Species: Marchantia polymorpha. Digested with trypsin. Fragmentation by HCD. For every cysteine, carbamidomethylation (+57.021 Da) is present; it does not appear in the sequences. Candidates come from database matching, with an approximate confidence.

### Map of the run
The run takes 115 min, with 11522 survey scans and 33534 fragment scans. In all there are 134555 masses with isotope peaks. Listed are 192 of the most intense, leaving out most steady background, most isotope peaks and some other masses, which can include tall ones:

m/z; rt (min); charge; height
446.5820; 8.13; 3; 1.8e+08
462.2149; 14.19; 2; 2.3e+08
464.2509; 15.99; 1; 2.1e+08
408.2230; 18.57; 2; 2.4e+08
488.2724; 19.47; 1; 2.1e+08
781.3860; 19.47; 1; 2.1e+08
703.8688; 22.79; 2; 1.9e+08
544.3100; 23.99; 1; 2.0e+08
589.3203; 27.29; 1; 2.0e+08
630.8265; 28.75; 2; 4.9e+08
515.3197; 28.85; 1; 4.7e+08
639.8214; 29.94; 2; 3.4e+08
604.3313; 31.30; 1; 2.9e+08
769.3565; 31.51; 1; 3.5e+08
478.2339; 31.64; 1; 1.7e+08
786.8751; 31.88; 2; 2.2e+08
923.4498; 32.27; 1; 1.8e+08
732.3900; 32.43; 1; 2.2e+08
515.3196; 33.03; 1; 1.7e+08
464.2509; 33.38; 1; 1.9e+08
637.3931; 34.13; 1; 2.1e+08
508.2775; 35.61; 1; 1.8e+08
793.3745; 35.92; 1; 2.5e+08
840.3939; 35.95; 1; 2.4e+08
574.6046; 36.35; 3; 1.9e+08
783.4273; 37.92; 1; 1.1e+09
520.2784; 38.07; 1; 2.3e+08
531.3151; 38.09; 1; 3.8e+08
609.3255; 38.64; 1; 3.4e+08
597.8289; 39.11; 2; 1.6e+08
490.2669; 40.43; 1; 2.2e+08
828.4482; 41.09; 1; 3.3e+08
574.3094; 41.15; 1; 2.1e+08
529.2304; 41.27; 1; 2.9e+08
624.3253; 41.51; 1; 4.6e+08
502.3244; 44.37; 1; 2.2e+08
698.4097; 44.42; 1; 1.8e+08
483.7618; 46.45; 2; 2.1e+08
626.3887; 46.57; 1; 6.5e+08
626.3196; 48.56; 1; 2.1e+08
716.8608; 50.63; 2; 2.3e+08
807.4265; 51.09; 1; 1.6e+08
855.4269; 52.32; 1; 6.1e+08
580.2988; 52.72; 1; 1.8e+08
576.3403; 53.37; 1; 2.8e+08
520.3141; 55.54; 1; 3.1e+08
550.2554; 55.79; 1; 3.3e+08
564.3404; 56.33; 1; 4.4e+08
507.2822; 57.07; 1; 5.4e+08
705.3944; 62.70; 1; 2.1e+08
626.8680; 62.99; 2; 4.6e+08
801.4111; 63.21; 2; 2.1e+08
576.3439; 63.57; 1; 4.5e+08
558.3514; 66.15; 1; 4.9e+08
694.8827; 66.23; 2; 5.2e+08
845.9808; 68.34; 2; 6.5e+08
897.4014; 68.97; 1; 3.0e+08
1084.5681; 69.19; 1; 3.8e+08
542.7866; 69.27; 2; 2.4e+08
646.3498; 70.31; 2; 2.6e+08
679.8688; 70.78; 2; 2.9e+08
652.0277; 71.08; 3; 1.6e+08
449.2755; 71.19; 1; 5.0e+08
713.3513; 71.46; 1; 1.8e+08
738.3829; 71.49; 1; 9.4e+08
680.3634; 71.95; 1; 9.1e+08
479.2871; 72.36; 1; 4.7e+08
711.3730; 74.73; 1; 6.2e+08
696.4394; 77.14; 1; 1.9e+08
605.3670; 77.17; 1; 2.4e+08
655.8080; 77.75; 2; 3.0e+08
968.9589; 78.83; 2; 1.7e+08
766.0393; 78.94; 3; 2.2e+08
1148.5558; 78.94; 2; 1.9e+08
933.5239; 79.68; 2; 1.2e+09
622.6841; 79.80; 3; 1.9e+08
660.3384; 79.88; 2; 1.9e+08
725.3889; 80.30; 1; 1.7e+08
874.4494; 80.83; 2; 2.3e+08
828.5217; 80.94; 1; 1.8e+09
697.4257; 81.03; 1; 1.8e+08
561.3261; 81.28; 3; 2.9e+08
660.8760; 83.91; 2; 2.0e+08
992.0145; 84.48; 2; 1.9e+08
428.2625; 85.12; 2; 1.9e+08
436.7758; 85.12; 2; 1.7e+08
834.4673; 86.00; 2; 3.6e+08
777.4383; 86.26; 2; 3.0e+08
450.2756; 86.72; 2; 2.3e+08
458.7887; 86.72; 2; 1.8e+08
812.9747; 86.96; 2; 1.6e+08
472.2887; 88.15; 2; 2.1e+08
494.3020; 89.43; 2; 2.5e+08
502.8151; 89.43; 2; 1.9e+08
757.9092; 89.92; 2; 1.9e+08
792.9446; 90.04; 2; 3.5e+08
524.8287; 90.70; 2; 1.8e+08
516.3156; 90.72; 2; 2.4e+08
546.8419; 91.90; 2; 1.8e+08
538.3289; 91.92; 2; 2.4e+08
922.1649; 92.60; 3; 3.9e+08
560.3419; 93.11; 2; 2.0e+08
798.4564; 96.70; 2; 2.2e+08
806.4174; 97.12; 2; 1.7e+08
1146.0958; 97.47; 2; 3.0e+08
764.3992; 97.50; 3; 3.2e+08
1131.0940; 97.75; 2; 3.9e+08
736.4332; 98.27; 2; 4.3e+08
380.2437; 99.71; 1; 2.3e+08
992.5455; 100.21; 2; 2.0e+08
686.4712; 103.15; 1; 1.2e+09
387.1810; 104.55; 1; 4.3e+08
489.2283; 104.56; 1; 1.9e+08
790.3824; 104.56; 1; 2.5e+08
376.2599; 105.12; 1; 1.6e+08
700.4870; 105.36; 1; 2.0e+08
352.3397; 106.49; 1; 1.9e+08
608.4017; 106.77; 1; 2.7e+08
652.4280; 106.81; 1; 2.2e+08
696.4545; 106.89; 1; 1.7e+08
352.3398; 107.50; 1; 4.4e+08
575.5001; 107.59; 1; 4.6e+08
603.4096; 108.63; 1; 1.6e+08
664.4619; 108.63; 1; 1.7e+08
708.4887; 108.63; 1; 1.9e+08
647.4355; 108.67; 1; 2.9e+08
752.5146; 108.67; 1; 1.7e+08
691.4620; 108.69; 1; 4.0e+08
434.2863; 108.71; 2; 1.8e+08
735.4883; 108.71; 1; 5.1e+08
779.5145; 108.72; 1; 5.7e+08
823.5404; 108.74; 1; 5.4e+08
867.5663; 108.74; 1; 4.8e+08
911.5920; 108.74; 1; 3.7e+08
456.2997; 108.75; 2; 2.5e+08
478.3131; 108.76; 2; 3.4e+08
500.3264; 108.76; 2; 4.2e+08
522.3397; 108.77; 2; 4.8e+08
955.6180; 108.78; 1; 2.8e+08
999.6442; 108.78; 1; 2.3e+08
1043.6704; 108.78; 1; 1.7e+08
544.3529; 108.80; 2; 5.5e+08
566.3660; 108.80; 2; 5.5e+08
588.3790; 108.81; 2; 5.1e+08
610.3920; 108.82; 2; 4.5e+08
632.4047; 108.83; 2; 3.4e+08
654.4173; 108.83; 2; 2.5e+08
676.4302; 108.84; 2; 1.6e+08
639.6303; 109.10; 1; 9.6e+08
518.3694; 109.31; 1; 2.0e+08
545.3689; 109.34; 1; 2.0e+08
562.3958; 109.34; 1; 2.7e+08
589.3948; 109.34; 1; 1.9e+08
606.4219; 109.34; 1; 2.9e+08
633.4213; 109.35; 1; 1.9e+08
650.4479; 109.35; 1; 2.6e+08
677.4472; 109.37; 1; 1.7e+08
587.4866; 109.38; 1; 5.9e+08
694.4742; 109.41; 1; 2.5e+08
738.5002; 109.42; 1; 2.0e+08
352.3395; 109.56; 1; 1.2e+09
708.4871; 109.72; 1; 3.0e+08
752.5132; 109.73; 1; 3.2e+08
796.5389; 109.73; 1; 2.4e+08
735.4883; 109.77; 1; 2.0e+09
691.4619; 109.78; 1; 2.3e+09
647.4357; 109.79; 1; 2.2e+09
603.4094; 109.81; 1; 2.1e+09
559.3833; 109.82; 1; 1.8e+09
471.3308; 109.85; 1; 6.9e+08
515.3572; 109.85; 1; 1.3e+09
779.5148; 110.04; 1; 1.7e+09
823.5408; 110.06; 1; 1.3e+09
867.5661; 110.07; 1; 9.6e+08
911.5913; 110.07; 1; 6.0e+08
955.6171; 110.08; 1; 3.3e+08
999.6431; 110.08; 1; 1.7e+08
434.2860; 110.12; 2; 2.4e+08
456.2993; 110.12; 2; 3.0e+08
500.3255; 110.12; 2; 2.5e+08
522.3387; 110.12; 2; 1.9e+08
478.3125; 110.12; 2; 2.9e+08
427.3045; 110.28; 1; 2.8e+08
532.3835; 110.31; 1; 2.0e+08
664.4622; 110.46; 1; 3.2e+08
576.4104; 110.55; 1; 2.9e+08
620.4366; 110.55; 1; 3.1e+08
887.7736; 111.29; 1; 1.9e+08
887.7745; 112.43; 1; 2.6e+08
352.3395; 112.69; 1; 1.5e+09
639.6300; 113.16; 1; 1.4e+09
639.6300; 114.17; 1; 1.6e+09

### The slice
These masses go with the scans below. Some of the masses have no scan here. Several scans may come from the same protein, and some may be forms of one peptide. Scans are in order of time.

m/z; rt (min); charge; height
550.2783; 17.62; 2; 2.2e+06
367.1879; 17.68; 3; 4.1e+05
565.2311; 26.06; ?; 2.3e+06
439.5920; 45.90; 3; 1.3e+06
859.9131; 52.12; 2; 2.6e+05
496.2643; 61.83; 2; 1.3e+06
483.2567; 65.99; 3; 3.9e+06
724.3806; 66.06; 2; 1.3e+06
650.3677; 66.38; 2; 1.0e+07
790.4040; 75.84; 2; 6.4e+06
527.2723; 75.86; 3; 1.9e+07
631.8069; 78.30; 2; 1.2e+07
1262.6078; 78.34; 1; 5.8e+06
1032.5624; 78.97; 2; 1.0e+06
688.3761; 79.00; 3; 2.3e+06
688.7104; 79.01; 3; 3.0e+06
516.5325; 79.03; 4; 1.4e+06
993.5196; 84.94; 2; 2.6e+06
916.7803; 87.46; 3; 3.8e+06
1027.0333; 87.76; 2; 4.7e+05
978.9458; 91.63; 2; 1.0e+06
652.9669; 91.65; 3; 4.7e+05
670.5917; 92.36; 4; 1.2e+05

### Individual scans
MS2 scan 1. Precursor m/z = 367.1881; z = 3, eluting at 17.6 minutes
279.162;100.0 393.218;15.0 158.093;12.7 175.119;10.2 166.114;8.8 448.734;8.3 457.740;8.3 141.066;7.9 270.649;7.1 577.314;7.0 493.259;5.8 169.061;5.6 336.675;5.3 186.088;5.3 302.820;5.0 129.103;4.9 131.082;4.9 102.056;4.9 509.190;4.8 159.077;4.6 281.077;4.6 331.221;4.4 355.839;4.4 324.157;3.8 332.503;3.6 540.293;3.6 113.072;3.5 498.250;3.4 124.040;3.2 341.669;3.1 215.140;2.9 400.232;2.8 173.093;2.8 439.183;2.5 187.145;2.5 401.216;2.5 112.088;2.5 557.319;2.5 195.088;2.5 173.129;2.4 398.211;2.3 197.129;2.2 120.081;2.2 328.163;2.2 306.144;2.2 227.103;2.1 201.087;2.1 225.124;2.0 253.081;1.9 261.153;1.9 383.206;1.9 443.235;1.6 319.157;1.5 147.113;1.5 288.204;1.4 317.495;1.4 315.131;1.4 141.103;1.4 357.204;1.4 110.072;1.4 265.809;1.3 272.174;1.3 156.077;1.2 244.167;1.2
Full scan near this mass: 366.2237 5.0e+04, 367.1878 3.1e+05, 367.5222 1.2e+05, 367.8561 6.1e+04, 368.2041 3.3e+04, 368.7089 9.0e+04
Proposed peptide: NAELDPERR (prob. 99%)
Source protein: Chlorophyll a-b binding protein, chloroplastic (AXG93_2284s1010, A0A176VRB8)
Fragment ions: {"102.056": "immonium E", "112.088": "immonium R-17", "158.093": "a(2)", "166.114": "y(2)^2", "169.061": "b(2)-17", "173.093": "AE-28 internal", "175.119": "y(1)", "186.088": "b(2)", "201.087": "AE internal", "227.103": "PE internal", "270.649": "y(4)-17^2", "279.162": "y(4)^2", "315.131": "b(3)", "328.163": "y(5)-17^2", "331.221": "y(2)", "336.675": "y(5)^2", "383.206": "PER internal", "393.218": "y(6)^2", "443.235": "y(3)-17", "448.734": "y(7)-18^2", "457.740": "y(7)^2", "493.259": "y(8)^2", "540.293": "y(4)-17", "557.319": "y(4)"}

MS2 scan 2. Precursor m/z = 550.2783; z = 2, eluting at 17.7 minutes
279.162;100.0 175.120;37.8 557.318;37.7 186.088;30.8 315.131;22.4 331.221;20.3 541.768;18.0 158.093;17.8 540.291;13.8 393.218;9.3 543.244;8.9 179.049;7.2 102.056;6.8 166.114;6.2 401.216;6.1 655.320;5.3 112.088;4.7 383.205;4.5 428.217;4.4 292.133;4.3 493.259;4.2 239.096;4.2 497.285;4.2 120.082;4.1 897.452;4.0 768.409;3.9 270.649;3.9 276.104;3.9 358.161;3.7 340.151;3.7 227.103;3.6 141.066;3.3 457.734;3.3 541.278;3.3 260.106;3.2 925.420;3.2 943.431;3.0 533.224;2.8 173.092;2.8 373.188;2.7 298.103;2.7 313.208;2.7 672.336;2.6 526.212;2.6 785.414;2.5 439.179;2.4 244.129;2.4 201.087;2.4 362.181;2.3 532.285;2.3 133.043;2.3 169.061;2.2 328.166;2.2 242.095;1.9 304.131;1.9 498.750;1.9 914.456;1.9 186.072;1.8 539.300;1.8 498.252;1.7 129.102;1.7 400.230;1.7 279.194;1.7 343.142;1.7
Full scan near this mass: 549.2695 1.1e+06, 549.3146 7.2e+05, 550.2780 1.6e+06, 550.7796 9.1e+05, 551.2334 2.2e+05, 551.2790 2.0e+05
The same neutral mass as scan 1, at another charge and at about the same time. The peaks in common include scan 1's b(3), y(1), y(2), y(4), y(4)^2, y(6)^2, y(7)^2 and y(8)^2.
Proposed peptide: NAELDPERR (prob. 99%)
Source protein: Chlorophyll a-b binding protein, chloroplastic (AXG93_2284s1010, A0A176VRB8)
Fragment ions: {"102.056": "immonium E", "112.088": "immonium R-17", "158.093": "a(2)", "169.061": "b(2)-17", "173.092": "AE-28 internal", "175.120": "y(1)", "186.088": "b(2)", "201.087": "AE internal", "227.103": "PE internal", "270.649": "y(4)-17^2", "279.162": "y(4)^2", "298.103": "b(3)-17", "313.208": "y(2)-18", "315.131": "b(3)", "328.166": "y(5)-17^2", "331.221": "y(2)", "340.151": "ELD-18 internal", "358.161": "ELD internal", "383.205": "PER internal", "393.218": "y(6)^2", "428.217": "b(4)", "457.734": "y(7)^2", "493.259": "y(8)^2", "526.212": "b(5)-17", "539.300": "y(4)-18", "540.291": "y(4)-17", "541.278": "precursor-18^2", "541.768": "precursor-17^2", "543.244": "b(5)", "557.318": "y(4)", "655.320": "y(5)-17", "672.336": "y(5)", "768.409": "y(6)-17", "897.452": "y(7)-17"}

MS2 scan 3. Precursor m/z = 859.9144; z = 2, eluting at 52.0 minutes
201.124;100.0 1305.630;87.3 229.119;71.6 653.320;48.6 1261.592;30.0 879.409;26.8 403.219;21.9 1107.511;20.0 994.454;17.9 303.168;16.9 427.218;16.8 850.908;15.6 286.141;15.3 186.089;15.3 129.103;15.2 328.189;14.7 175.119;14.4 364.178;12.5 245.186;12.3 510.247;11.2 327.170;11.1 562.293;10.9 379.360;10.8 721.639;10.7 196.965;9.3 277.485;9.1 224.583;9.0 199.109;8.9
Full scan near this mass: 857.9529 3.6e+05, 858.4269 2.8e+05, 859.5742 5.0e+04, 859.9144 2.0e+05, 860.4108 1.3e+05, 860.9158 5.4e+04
Proposed peptide: DIGQPTLDSETASAASR (prob. 99%)
Source protein: Poly(A) RNA polymerase mitochondrial-like central palm domain-containing protein (Mp_5g05100, A0AAF6BF36)
Fragment ions: {"175.119": "y(1)", "186.089": "GQ internal", "199.109": "PT internal", "201.124": "a(2)", "229.119": "b(2)", "286.141": "b(3)", "327.170": "QPT internal", "427.218": "PTLD internal", "562.293": "y(6)", "653.320": "y(13)^2", "850.908": "precursor-18^2", "994.454": "y(10)", "1305.630": "y(13)"}

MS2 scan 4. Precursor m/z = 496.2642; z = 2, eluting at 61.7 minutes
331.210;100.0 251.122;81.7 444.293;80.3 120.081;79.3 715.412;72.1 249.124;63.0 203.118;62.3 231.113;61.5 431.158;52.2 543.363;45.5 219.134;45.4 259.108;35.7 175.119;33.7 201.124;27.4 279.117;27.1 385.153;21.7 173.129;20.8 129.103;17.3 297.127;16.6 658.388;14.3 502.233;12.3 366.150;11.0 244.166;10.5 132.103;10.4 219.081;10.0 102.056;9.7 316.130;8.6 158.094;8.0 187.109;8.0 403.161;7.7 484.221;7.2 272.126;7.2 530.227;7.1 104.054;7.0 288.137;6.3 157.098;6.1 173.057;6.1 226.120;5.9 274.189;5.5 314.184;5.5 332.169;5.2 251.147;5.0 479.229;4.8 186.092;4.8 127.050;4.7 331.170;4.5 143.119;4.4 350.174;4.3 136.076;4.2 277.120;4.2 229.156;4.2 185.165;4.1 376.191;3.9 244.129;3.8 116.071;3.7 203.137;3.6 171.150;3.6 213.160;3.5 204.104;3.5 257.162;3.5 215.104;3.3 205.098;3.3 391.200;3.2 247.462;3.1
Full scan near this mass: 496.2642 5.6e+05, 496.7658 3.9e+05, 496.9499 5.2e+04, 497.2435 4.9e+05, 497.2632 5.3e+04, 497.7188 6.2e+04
Proposed peptide: EFGDVIGVR (prob. 99%)
Source protein: Chlorophyll a-b binding protein, chloroplastic (AXG93_2284s1010, A0A176VRB8)
Fragment ions: {"102.056": "a(1)", "120.081": "immonium F", "129.103": "GV-28 internal", "157.098": "GV internal", "158.094": "y(1)-17", "173.057": "GD internal", "175.119": "y(1)", "185.165": "VI-28 internal", "187.109": "DV-28 internal", "205.098": "FG internal", "213.160": "VI internal", "215.104": "DV internal", "249.124": "a(2)", "257.162": "y(2)-17", "259.108": "b(2)-18", "272.126": "GDV internal", "274.189": "y(2)", "277.120": "b(2)", "314.184": "y(3)-17", "316.130": "b(3)-18", "331.210": "y(3)", "431.158": "b(4)-18", "444.293": "y(4)", "530.227": "b(5)-18", "543.363": "y(5)", "658.388": "y(6)", "715.412": "y(7)"}

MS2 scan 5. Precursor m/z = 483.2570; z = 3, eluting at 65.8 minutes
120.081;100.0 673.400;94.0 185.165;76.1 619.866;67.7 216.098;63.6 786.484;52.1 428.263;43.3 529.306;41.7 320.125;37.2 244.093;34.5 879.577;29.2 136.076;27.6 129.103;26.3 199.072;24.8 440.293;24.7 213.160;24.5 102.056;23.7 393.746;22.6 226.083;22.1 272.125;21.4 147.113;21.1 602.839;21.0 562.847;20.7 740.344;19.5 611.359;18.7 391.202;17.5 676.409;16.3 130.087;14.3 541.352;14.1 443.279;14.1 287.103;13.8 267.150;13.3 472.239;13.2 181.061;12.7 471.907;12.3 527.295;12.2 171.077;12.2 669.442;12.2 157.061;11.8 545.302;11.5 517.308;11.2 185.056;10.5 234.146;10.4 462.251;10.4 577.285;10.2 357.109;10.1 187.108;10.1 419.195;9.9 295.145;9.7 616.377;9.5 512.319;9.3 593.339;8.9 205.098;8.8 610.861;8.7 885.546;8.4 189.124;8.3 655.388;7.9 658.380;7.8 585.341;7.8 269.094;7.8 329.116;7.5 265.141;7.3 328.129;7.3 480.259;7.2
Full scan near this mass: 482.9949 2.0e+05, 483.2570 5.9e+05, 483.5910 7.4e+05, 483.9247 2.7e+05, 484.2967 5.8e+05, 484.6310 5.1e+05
Proposed peptide: NEFGDVIGVRVDK (prob. 99%)
Source protein: Chlorophyll a-b binding protein, chloroplastic (AXG93_2284s1010, A0A176VRB8)
Fragment ions: {"102.056": "immonium E", "120.081": "immonium F", "129.103": "y(1)-18", "130.087": "y(1)-17", "147.113": "y(1)", "216.098": "a(2)", "226.083": "b(2)-18", "244.093": "b(2)", "272.125": "GDV internal", "320.125": "FGD internal", "393.746": "y(7)^2", "419.195": "FGDV internal", "443.279": "y(8)^2", "517.308": "y(4)", "529.306": "y(10)^2", "602.839": "y(11)^2", "616.377": "y(5)", "655.388": "y(6)-18", "673.400": "y(6)", "786.484": "y(7)", "885.546": "y(8)"}
Apparently also in the isolation window: QHTLIIYDDLSK, 3+, precursor 482.59. Ions: y(2) 234.146, b(4) 480.259, y(5) 577.285, b(5) 593.339, y(6) 740.344

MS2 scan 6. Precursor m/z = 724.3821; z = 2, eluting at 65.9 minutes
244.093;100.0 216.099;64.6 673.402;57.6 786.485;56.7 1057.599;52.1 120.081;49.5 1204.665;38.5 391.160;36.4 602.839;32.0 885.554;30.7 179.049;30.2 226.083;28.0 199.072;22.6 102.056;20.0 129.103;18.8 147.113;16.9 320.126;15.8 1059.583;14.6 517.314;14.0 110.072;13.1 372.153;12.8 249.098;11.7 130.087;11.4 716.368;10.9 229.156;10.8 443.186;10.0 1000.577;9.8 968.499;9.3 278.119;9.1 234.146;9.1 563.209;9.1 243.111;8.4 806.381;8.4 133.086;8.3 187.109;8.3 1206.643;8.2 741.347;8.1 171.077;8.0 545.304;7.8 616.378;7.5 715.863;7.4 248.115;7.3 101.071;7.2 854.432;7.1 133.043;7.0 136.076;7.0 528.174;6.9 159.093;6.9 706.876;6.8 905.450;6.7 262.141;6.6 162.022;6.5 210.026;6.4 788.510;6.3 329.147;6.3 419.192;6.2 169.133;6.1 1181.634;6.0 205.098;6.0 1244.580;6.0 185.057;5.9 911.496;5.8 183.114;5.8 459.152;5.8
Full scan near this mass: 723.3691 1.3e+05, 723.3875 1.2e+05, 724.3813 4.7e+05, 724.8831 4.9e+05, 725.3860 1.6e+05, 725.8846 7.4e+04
The same neutral mass as scan 5, in a different charge state and at about the same time. Shared peaks include that scan's b(2), y(1), y(4), y(5), y(6), y(7), y(8) and y(11)^2.
Proposed peptide: NEFGDVIGVRVDK (prob. 99%)
Source protein: Chlorophyll a-b binding protein, chloroplastic (AXG93_2284s1010, A0A176VRB8)
Fragment ions: {"102.056": "immonium E", "120.081": "immonium F", "129.103": "y(1)-18", "130.087": "y(1)-17", "147.113": "y(1)", "205.098": "FG internal", "216.099": "a(2)", "226.083": "b(2)-18", "244.093": "b(2)", "262.141": "y(2)", "320.126": "FGD internal", "391.160": "b(3)", "419.192": "FGDV internal", "517.314": "y(4)", "563.209": "b(5)", "602.839": "y(11)^2", "616.378": "y(5)", "673.402": "y(6)", "715.863": "precursor-17^2", "716.368": "precursor-17^2 iso1", "786.485": "y(7)", "885.554": "y(8)", "1000.577": "y(9)", "1057.599": "y(10)", "1204.665": "y(11)"}

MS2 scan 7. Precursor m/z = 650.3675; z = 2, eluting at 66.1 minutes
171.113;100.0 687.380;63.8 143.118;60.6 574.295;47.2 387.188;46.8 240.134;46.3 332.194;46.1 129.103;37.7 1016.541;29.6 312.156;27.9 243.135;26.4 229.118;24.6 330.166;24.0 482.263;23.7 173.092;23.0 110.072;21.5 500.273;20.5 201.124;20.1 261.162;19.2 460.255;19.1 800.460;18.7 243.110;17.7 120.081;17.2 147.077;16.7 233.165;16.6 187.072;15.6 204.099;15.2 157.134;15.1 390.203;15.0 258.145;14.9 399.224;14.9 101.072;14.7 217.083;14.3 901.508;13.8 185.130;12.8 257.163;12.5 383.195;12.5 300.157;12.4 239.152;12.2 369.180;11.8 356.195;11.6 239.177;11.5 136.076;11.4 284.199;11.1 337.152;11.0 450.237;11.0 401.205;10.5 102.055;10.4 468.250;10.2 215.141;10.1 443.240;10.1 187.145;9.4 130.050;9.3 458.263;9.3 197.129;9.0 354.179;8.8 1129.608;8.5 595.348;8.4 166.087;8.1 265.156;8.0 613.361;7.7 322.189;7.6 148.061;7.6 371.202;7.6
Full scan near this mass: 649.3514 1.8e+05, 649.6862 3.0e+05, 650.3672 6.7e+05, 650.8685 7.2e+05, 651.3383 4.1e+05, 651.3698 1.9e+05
Proposed peptide: ELVGTLVDAVQR (prob. 90%)
Source protein: B-block binding subunit of TFIIIC domain-containing protein (Mp_1g26830, A0AAF6AUN2)
Fragment ions: {"101.072": "immonium Q", "102.055": "a(1)", "215.141": "a(2)", "243.135": "b(2)", "399.224": "b(4)", "482.263": "b(5)-18", "500.273": "b(5)", "595.348": "b(6)-18", "613.361": "b(6)", "687.380": "y(6)", "800.460": "y(7)", "901.508": "y(8)"}

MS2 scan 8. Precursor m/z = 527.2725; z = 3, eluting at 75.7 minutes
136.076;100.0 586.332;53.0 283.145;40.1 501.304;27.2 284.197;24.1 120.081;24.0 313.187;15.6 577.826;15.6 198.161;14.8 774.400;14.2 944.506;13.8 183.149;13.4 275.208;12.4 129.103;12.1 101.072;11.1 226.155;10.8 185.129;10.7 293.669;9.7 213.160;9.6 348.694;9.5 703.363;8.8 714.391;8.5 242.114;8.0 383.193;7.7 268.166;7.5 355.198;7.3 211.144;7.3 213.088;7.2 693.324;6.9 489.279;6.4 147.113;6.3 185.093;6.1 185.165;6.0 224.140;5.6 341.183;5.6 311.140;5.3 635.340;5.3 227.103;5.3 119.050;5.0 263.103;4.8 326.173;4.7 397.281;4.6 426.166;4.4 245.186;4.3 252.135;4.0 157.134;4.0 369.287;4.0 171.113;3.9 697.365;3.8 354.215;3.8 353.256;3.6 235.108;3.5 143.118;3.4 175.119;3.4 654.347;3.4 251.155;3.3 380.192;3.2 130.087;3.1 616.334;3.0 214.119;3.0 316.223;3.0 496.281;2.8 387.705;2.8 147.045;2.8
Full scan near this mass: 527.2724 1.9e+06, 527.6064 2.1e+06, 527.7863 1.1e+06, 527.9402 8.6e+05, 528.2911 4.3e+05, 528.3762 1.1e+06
Proposed peptide: YFDPLGLASDPEKK (prob. 99%)
Source protein: Chlorophyll a-b binding protein, chloroplastic (AXG93_2284s1010, A0A176VRB8)
Fragment ions: {"120.081": "immonium F", "129.103": "y(1)-18", "130.087": "y(1)-17", "136.076": "immonium Y", "143.118": "LG-28 internal", "147.113": "y(1)", "157.134": "LA-28 internal", "171.113": "LG internal", "183.149": "PL-28 internal", "185.093": "DP-28 internal", "185.129": "LA internal", "211.144": "PL internal", "213.088": "DP internal", "227.103": "PE internal", "235.108": "FD-28 internal", "251.155": "y(4)^2", "263.103": "FD internal", "268.166": "PLG internal", "275.208": "y(2)", "283.145": "a(2)", "284.197": "LGL internal", "311.140": "b(2)", "326.173": "DPL internal", "355.198": "PEK internal", "383.193": "DPLG internal", "387.705": "y(7)^2", "426.166": "b(3)", "501.304": "y(4)", "577.826": "y(11)^2", "616.334": "y(5)", "635.340": "y(12)^2", "693.324": "b(6)", "703.363": "y(6)", "774.400": "y(7)", "944.506": "y(9)"}

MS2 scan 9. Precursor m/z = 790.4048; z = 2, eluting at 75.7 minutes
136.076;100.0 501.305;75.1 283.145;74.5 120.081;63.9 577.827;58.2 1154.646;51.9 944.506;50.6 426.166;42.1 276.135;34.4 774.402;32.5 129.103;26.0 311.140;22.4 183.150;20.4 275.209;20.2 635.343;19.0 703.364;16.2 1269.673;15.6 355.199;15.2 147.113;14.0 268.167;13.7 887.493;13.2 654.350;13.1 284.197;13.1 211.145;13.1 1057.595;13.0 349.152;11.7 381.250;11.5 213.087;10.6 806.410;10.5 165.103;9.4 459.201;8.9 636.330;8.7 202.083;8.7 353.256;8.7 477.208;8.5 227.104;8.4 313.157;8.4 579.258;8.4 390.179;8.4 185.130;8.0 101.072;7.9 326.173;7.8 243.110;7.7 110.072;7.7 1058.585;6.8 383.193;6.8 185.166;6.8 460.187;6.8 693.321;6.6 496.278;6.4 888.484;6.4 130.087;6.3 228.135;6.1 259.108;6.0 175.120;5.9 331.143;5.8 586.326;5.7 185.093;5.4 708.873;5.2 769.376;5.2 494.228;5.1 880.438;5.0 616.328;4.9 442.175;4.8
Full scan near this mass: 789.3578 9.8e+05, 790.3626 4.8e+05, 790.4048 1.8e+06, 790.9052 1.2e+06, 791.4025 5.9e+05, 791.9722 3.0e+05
Same neutral mass as scan 8, at another charge and at about the same time. The peaks in common include scan 8's y(2), y(4), y(5), y(6), y(7), y(9), y(11)^2 and y(12)^2.
Proposed peptide: YFDPLGLASDPEKK (prob. 99%)
Source protein: Chlorophyll a-b binding protein, chloroplastic (AXG93_2284s1010, A0A176VRB8)
Fragment ions: {"120.081": "immonium F", "129.103": "y(1)-18", "130.087": "y(1)-17", "136.076": "immonium Y", "147.113": "y(1)", "183.150": "PL-28 internal", "185.093": "DP-28 internal", "185.130": "LA internal", "211.145": "PL internal", "213.087": "DP internal", "227.104": "PE internal", "268.167": "PLG internal", "275.209": "y(2)", "283.145": "a(2)", "284.197": "LGL internal", "311.140": "b(2)", "326.173": "DPL internal", "355.199": "PEK internal", "381.250": "PLGL internal", "383.193": "DPLG internal", "426.166": "b(3)", "501.305": "y(4)", "577.827": "y(11)^2", "616.328": "y(5)", "635.343": "y(12)^2", "693.321": "b(6)", "703.364": "y(6)", "708.873": "y(13)^2", "774.402": "y(7)", "806.410": "b(7)", "887.493": "y(8)", "944.506": "y(9)", "1057.595": "y(10)", "1154.646": "y(11)", "1269.673": "y(12)"}

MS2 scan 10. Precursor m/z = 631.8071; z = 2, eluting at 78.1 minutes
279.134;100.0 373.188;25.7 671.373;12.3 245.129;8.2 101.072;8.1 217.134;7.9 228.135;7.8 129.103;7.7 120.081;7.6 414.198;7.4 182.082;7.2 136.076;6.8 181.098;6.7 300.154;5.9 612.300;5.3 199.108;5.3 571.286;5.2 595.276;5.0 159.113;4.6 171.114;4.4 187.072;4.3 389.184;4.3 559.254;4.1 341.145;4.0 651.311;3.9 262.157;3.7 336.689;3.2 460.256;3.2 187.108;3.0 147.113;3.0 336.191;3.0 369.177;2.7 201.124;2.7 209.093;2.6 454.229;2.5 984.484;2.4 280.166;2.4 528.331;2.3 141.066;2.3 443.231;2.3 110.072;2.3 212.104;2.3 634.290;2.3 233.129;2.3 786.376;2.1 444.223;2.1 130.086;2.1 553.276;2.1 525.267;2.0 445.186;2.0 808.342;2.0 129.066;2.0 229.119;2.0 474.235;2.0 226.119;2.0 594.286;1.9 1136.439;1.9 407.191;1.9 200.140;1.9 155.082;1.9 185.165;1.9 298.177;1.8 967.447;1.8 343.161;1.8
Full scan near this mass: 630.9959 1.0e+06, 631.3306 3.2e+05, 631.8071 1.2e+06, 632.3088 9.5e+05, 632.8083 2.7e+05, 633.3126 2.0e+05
Proposed peptide: ADLNPTPFQPY (prob. 99%)
Source protein: Chlorophyll a-b binding protein, chloroplastic (AXG93_2284s1010, A0A176VRB8)
Fragment ions: {"101.072": "immonium Q", "120.081": "immonium F", "136.076": "immonium Y", "171.114": "PT-28 internal", "181.098": "PT-18 internal", "182.082": "y(1)", "187.072": "b(2)", "199.108": "PT internal", "200.140": "LN-28 internal", "201.124": "DL-28 internal", "212.104": "NP internal", "217.134": "PF-28 internal", "226.119": "QP internal", "228.135": "LN internal", "229.119": "DL internal", "245.129": "PF internal", "279.134": "y(2)", "300.154": "b(3)", "343.161": "DLN internal", "373.188": "PFQ internal", "389.184": "y(3)-18", "407.191": "y(3)", "414.198": "b(4)", "443.231": "PTPF internal", "474.235": "TPFQ internal", "571.286": "PTPFQ internal", "594.286": "b(6)-18", "595.276": "b(6)-17", "612.300": "b(6)", "634.290": "y(5)-17", "651.311": "y(5)", "967.447": "b(9)-17", "984.484": "b(9)"}

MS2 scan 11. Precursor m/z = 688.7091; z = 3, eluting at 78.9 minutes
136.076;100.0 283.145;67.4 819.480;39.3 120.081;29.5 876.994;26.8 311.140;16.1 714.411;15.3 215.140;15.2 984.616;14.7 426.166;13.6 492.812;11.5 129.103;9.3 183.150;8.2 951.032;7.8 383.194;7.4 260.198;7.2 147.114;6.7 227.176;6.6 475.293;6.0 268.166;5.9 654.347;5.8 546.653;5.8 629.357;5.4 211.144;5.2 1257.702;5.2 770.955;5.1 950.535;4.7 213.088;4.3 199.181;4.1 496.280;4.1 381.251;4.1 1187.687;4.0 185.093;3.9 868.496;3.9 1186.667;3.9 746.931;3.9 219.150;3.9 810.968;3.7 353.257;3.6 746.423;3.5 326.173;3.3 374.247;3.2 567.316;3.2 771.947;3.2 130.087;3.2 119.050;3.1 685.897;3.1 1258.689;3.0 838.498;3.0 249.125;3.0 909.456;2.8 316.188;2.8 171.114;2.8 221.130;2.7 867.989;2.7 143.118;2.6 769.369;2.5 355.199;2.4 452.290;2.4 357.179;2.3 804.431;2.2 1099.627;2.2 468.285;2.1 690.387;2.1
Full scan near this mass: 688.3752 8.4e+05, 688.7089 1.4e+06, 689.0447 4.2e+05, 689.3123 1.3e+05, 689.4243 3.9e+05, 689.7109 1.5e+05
Proposed peptide: YFDPLGLASDPEKKEILK selected as M+1 (prob. 99%)
Source protein: Chlorophyll a-b binding protein, chloroplastic (AXG93_2284s1010, A0A176VRB8)
Fragment ions: {"120.081": "immonium F", "129.103": "y(1)-18", "130.087": "y(1)-17", "136.076": "immonium Y", "143.118": "LG-28 internal", "147.114": "y(1)", "171.114": "LG internal", "183.150": "PL-28 internal", "185.093": "DP-28 internal", "199.181": "IL-28 internal", "211.144": "PL internal", "213.088": "DP internal", "227.176": "IL internal", "260.198": "y(2)", "268.166": "PLG internal", "283.145": "a(2)", "311.140": "b(2)", "326.173": "DPL internal", "355.199": "PEK internal", "381.251": "PLGL internal", "383.194": "DPLG internal", "426.166": "b(3)", "452.290": "PLGLA internal", "492.812": "y(8)^2", "546.653": "y(15)^3", "629.357": "y(11)^2", "685.897": "y(12)^2", "714.411": "y(13)^2", "770.955": "y(14)^2", "810.968": "y(15)-17^2", "819.480": "y(15)^2", "867.989": "y(16)-18^2", "868.496": "y(16)-18^2 iso1", "876.994": "y(16)^2", "950.535": "y(17)^2", "951.032": "y(17)^2 iso1", "984.616": "y(8)", "1099.627": "y(9)", "1186.667": "y(10)", "1257.702": "y(11)"}

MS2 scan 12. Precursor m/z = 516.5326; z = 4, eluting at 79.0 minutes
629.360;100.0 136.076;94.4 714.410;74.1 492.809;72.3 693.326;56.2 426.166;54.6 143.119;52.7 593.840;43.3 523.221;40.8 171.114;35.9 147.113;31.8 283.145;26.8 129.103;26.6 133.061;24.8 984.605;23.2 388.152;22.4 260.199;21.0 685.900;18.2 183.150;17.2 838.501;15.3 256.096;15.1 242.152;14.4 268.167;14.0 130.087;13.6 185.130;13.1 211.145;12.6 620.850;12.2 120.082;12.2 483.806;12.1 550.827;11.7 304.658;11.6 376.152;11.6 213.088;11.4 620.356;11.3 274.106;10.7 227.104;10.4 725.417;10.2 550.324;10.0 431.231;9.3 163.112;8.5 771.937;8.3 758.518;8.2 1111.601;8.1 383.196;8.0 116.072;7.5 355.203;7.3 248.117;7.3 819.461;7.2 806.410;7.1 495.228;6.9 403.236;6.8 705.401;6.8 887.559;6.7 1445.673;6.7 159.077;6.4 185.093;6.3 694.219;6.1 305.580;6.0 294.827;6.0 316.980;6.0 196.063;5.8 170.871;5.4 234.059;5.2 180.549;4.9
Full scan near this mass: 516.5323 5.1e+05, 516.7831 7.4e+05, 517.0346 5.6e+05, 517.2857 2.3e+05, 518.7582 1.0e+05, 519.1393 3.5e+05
Against scan 8, the neutral mass is about 483.31 Da heavier. Recurring here: scan 8's b(3), b(6) and y(1). Shifted by that mass, divided by the ion's charge: that scan's y(2) to 758.518 (y(6) here), y(4) to 984.605 (y(8) here), y(4)^2 to 492.809 (y(8)^2 here), y(7)^2 to 629.360 (y(11)^2 here).
Proposed peptide: YFDPLGLASDPEKKEILK (prob. 99%)
Source protein: Chlorophyll a-b binding protein, chloroplastic (AXG93_2284s1010, A0A176VRB8)
Fragment ions: {"120.082": "immonium F", "129.103": "y(1)-18", "130.087": "y(1)-17", "136.076": "immonium Y", "143.119": "LG-28 internal", "147.113": "y(1)", "159.077": "AS internal", "171.114": "LG internal", "183.150": "PL-28 internal", "185.093": "DP-28 internal", "185.130": "LA internal", "211.145": "PL internal", "213.088": "DP internal", "227.104": "PE internal", "242.152": "GLA internal", "256.096": "ASD-18 internal", "260.199": "y(2)", "268.167": "PLG internal", "274.106": "ASD internal", "283.145": "a(2)", "383.196": "DPLG internal", "426.166": "b(3)", "483.806": "y(8)-18^2", "492.809": "y(8)^2", "495.228": "a(4)", "523.221": "b(4)", "550.324": "y(9)^2", "550.827": "y(9)^2 iso1", "593.840": "y(10)^2", "620.356": "y(11)-18^2", "620.850": "y(11)-17^2", "629.360": "y(11)^2", "685.900": "y(12)^2", "693.326": "b(6)", "705.401": "y(13)-18^2", "714.410": "y(13)^2", "725.417": "PEKKEI internal", "758.518": "y(6)", "806.410": "b(7)", "887.559": "y(7)", "984.605": "y(8)"}

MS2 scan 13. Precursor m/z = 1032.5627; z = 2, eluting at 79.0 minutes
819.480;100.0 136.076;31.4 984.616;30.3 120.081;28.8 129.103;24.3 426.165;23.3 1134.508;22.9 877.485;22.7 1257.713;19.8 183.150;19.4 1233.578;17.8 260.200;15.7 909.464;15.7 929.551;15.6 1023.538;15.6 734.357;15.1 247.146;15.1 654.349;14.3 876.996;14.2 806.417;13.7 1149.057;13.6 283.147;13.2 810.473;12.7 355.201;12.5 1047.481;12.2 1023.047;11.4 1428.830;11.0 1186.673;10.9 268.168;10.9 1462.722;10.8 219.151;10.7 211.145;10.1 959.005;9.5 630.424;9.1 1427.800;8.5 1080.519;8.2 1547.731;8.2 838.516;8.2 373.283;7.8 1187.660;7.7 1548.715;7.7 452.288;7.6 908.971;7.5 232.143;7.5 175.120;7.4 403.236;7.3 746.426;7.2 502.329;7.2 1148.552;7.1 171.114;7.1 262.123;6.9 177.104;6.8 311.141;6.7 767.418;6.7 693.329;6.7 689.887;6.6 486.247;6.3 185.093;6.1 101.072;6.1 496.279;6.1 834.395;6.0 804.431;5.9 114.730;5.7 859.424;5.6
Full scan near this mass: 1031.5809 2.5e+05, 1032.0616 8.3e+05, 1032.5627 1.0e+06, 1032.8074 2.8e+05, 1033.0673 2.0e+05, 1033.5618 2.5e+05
Proposed peptide: YFDPLGLASDPEKKEILK selected as M+1 (prob. 99%)
Source protein: Chlorophyll a-b binding protein, chloroplastic (AXG93_2284s1010, A0A176VRB8)
Fragment ions: {"120.081": "immonium F", "129.103": "y(1)-18", "136.076": "immonium Y", "171.114": "LG internal", "183.150": "PL-28 internal", "211.145": "PL internal", "260.200": "y(2)", "268.168": "PLG internal", "283.147": "a(2)", "311.141": "b(2)", "355.201": "PEK internal", "373.283": "y(3)", "426.165": "b(3)", "452.288": "PLGLA internal", "502.329": "y(4)", "630.424": "y(5)", "693.329": "b(6)", "806.417": "b(7)", "810.473": "y(15)-18^2", "819.480": "y(15)^2", "876.996": "y(16)^2", "959.005": "b(17)^2", "984.616": "y(8)", "1023.047": "precursor-18^2", "1023.538": "precursor-17^2", "1186.673": "y(10)", "1257.713": "y(11)", "1427.800": "y(13)"}

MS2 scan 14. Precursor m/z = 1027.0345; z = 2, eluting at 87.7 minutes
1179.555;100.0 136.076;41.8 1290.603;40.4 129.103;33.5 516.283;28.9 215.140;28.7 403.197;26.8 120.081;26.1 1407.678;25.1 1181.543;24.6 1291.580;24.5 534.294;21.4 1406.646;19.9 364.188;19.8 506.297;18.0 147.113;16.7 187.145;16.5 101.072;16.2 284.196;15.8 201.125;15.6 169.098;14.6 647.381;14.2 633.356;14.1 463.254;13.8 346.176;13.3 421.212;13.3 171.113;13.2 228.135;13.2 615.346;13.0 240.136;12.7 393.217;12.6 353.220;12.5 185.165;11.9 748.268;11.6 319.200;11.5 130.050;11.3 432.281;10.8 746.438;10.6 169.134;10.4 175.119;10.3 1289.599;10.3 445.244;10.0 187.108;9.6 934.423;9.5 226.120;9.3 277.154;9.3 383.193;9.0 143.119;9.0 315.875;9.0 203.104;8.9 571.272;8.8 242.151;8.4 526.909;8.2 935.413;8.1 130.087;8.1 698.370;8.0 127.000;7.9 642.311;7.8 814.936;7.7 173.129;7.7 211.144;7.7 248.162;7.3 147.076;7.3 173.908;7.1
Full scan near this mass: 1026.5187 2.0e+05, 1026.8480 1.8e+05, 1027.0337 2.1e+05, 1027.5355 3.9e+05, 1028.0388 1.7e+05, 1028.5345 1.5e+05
Proposed peptide: IGLSYLVQPGDDFSEIATK (prob. 90%)
Source protein: Uncharacterized protein (Mp_5g22430, A0AAF6BL43)
Fragment ions: {"101.072": "immonium Q", "120.081": "immonium F", "129.103": "y(1)-18", "130.087": "y(1)-17", "136.076": "immonium Y", "143.119": "a(2)", "147.113": "y(1)", "171.113": "b(2)", "248.162": "y(2)", "284.196": "b(3)", "319.200": "y(3)", "346.176": "LSY-18 internal", "353.220": "b(4)-18", "364.188": "LSY internal", "421.212": "GLSY internal", "432.281": "y(4)", "463.254": "SYLV internal", "506.297": "a(5)", "516.283": "b(5)-18", "534.294": "b(5)", "647.381": "b(6)", "746.438": "b(7)", "1179.555": "y(11)", "1289.599": "y(12)-18", "1290.603": "y(12)-17"}

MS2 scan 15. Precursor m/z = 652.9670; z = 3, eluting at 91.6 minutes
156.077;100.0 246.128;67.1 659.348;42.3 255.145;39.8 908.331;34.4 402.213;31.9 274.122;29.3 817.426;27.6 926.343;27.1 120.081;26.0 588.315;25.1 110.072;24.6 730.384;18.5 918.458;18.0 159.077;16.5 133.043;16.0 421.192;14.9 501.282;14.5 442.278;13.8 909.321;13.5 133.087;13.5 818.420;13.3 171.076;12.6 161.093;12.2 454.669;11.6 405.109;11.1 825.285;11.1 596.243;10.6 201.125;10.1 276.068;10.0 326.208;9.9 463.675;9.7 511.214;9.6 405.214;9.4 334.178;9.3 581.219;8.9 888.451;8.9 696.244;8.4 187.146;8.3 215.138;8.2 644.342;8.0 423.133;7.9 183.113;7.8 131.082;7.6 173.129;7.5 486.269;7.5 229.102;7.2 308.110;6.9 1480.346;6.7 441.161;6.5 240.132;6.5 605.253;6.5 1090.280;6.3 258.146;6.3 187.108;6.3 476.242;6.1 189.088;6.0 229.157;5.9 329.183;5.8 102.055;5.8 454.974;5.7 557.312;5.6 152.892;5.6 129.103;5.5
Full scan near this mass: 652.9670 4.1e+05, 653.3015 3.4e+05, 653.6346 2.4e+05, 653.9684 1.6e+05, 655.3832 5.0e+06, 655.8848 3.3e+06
Proposed peptide: CLFCDETLTSAASVFVH (prob. 99%)
Source protein: Protein arginine N-methyltransferase domain-containing protein (Mp_5g14740, A0AAF6BIF2)
Fragment ions: {"102.055": "immonium E", "110.072": "immonium H", "120.081": "immonium F", "131.082": "SA-28 internal", "133.043": "a(1)", "156.077": "y(1)", "159.077": "SA internal", "161.093": "TS-28 internal", "171.076": "TS-18 internal", "187.108": "SV internal", "187.146": "TL-28 internal", "189.088": "TS internal", "215.138": "TL internal", "240.132": "ASV-18 internal", "246.128": "a(2)", "255.145": "y(2)", "258.146": "ASV internal", "274.122": "b(2)", "329.183": "AASV internal", "334.178": "SVF internal", "402.213": "y(3)", "405.109": "CDE internal", "405.214": "ASVF internal", "421.192": "b(3)", "423.133": "FCD internal", "501.282": "y(4)", "581.219": "b(4)", "588.315": "y(5)", "659.348": "y(6)", "696.244": "b(5)", "730.384": "y(7)", "817.426": "y(8)", "825.285": "b(6)", "908.331": "b(7)-18", "918.458": "y(9)", "926.343": "b(7)"}

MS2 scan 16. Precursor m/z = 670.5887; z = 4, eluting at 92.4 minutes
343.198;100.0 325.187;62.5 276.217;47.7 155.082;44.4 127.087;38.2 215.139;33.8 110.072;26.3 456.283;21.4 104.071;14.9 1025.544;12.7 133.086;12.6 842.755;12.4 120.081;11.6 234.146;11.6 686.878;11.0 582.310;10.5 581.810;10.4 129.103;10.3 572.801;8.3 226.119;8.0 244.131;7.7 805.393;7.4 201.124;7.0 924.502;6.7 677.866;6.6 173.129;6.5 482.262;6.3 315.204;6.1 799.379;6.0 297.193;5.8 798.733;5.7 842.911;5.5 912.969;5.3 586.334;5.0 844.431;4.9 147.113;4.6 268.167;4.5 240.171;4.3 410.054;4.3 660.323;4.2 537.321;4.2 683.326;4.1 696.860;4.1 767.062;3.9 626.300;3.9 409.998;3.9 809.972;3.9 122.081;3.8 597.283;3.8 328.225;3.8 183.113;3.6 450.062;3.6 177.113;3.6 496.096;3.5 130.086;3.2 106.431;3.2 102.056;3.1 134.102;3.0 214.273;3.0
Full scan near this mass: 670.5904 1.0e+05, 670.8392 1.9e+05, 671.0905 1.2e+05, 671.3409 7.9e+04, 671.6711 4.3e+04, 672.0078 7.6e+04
Proposed peptide: GPLDNWATHLSDPLHTTIIDTFSK (prob. 99%)
Source protein: Chlorophyll a-b binding protein, chloroplastic (AXG93_2284s1010, A0A176VRB8)
Fragment ions: {"110.072": "immonium H", "120.081": "immonium F", "127.087": "a(2)", "129.103": "y(1)-18", "130.086": "y(1)-17", "147.113": "y(1)", "155.082": "b(2)", "234.146": "y(2)", "240.171": "a(3)", "268.167": "b(3)", "328.225": "TII internal", "482.262": "y(4)", "572.801": "y(10)-18^2", "581.810": "y(10)^2", "582.310": "y(10)^2 iso1", "597.283": "y(5)", "677.866": "y(12)-18^2", "683.326": "b(6)", "686.878": "y(12)^2", "767.062": "b(21)^3", "912.969": "y(16)^2", "924.502": "y(8)", "1025.544": "y(9)"}

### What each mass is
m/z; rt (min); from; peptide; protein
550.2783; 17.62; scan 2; NAELDPERR; Chlorophyll a-b binding protein, chloroplastic (A0A176VRB8)
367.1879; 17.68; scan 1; NAELDPERR; Chlorophyll a-b binding protein, chloroplastic (A0A176VRB8)
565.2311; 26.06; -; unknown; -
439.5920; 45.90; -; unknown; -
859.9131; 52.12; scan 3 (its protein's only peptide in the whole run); DIGQPTLDSETASAASR; Poly(A) RNA polymerase mitochondrial-like central palm domain-containing protein (A0AAF6BF36) (rests on one peptide)
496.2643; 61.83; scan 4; EFGDVIGVR; Chlorophyll a-b binding protein, chloroplastic (A0A176VRB8)
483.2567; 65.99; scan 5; NEFGDVIGVRVDK; Chlorophyll a-b binding protein, chloroplastic (A0A176VRB8)
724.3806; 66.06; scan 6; NEFGDVIGVRVDK; Chlorophyll a-b binding protein, chloroplastic (A0A176VRB8)
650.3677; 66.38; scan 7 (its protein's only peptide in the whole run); ELVGTLVDAVQR; B-block binding subunit of TFIIIC domain-containing protein (A0AAF6AUN2) (rests on one peptide)
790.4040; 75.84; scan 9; YFDPLGLASDPEKK; Chlorophyll a-b binding protein, chloroplastic (A0A176VRB8)
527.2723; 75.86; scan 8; YFDPLGLASDPEKK; Chlorophyll a-b binding protein, chloroplastic (A0A176VRB8)
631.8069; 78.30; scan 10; ADLNPTPFQPY; Chlorophyll a-b binding protein, chloroplastic (A0A176VRB8)
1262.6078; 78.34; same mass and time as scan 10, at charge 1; ADLNPTPFQPY; Chlorophyll a-b binding protein, chloroplastic (A0A176VRB8)
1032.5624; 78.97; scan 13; YFDPLGLASDPEKKEILK selected as M+1; Chlorophyll a-b binding protein, chloroplastic (A0A176VRB8)
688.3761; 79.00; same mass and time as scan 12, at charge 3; YFDPLGLASDPEKKEILK; Chlorophyll a-b binding protein, chloroplastic (A0A176VRB8)
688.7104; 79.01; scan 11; YFDPLGLASDPEKKEILK selected as M+1; Chlorophyll a-b binding protein, chloroplastic (A0A176VRB8)
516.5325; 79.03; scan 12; YFDPLGLASDPEKKEILK; Chlorophyll a-b binding protein, chloroplastic (A0A176VRB8)
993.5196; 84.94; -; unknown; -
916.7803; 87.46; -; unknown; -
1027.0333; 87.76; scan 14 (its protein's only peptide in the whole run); IGLSYLVQPGDDFSEIATK; Uncharacterized protein (A0AAF6BL43) (rests on one peptide)
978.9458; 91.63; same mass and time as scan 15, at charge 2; CLFCDETLTSAASVFVH; Protein arginine N-methyltransferase domain-containing protein (A0AAF6BIF2)
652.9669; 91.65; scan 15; CLFCDETLTSAASVFVH; Protein arginine N-methyltransferase domain-containing protein (A0AAF6BIF2)
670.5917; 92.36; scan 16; GPLDNWATHLSDPLHTTIIDTFSK; Chlorophyll a-b binding protein, chloroplastic (A0A176VRB8)

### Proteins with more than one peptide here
- Scans 1, 2, 4, 5, 6, 8, 9, 10, 11, 12, 13 and 16: 7 peptides of Chlorophyll a-b binding protein, chloroplastic (AXG93_2284s1010, A0A176VRB8). These scans cover residues 121-133, 135-145, 225-233, 240-257 and 284-307 of its 307 residues.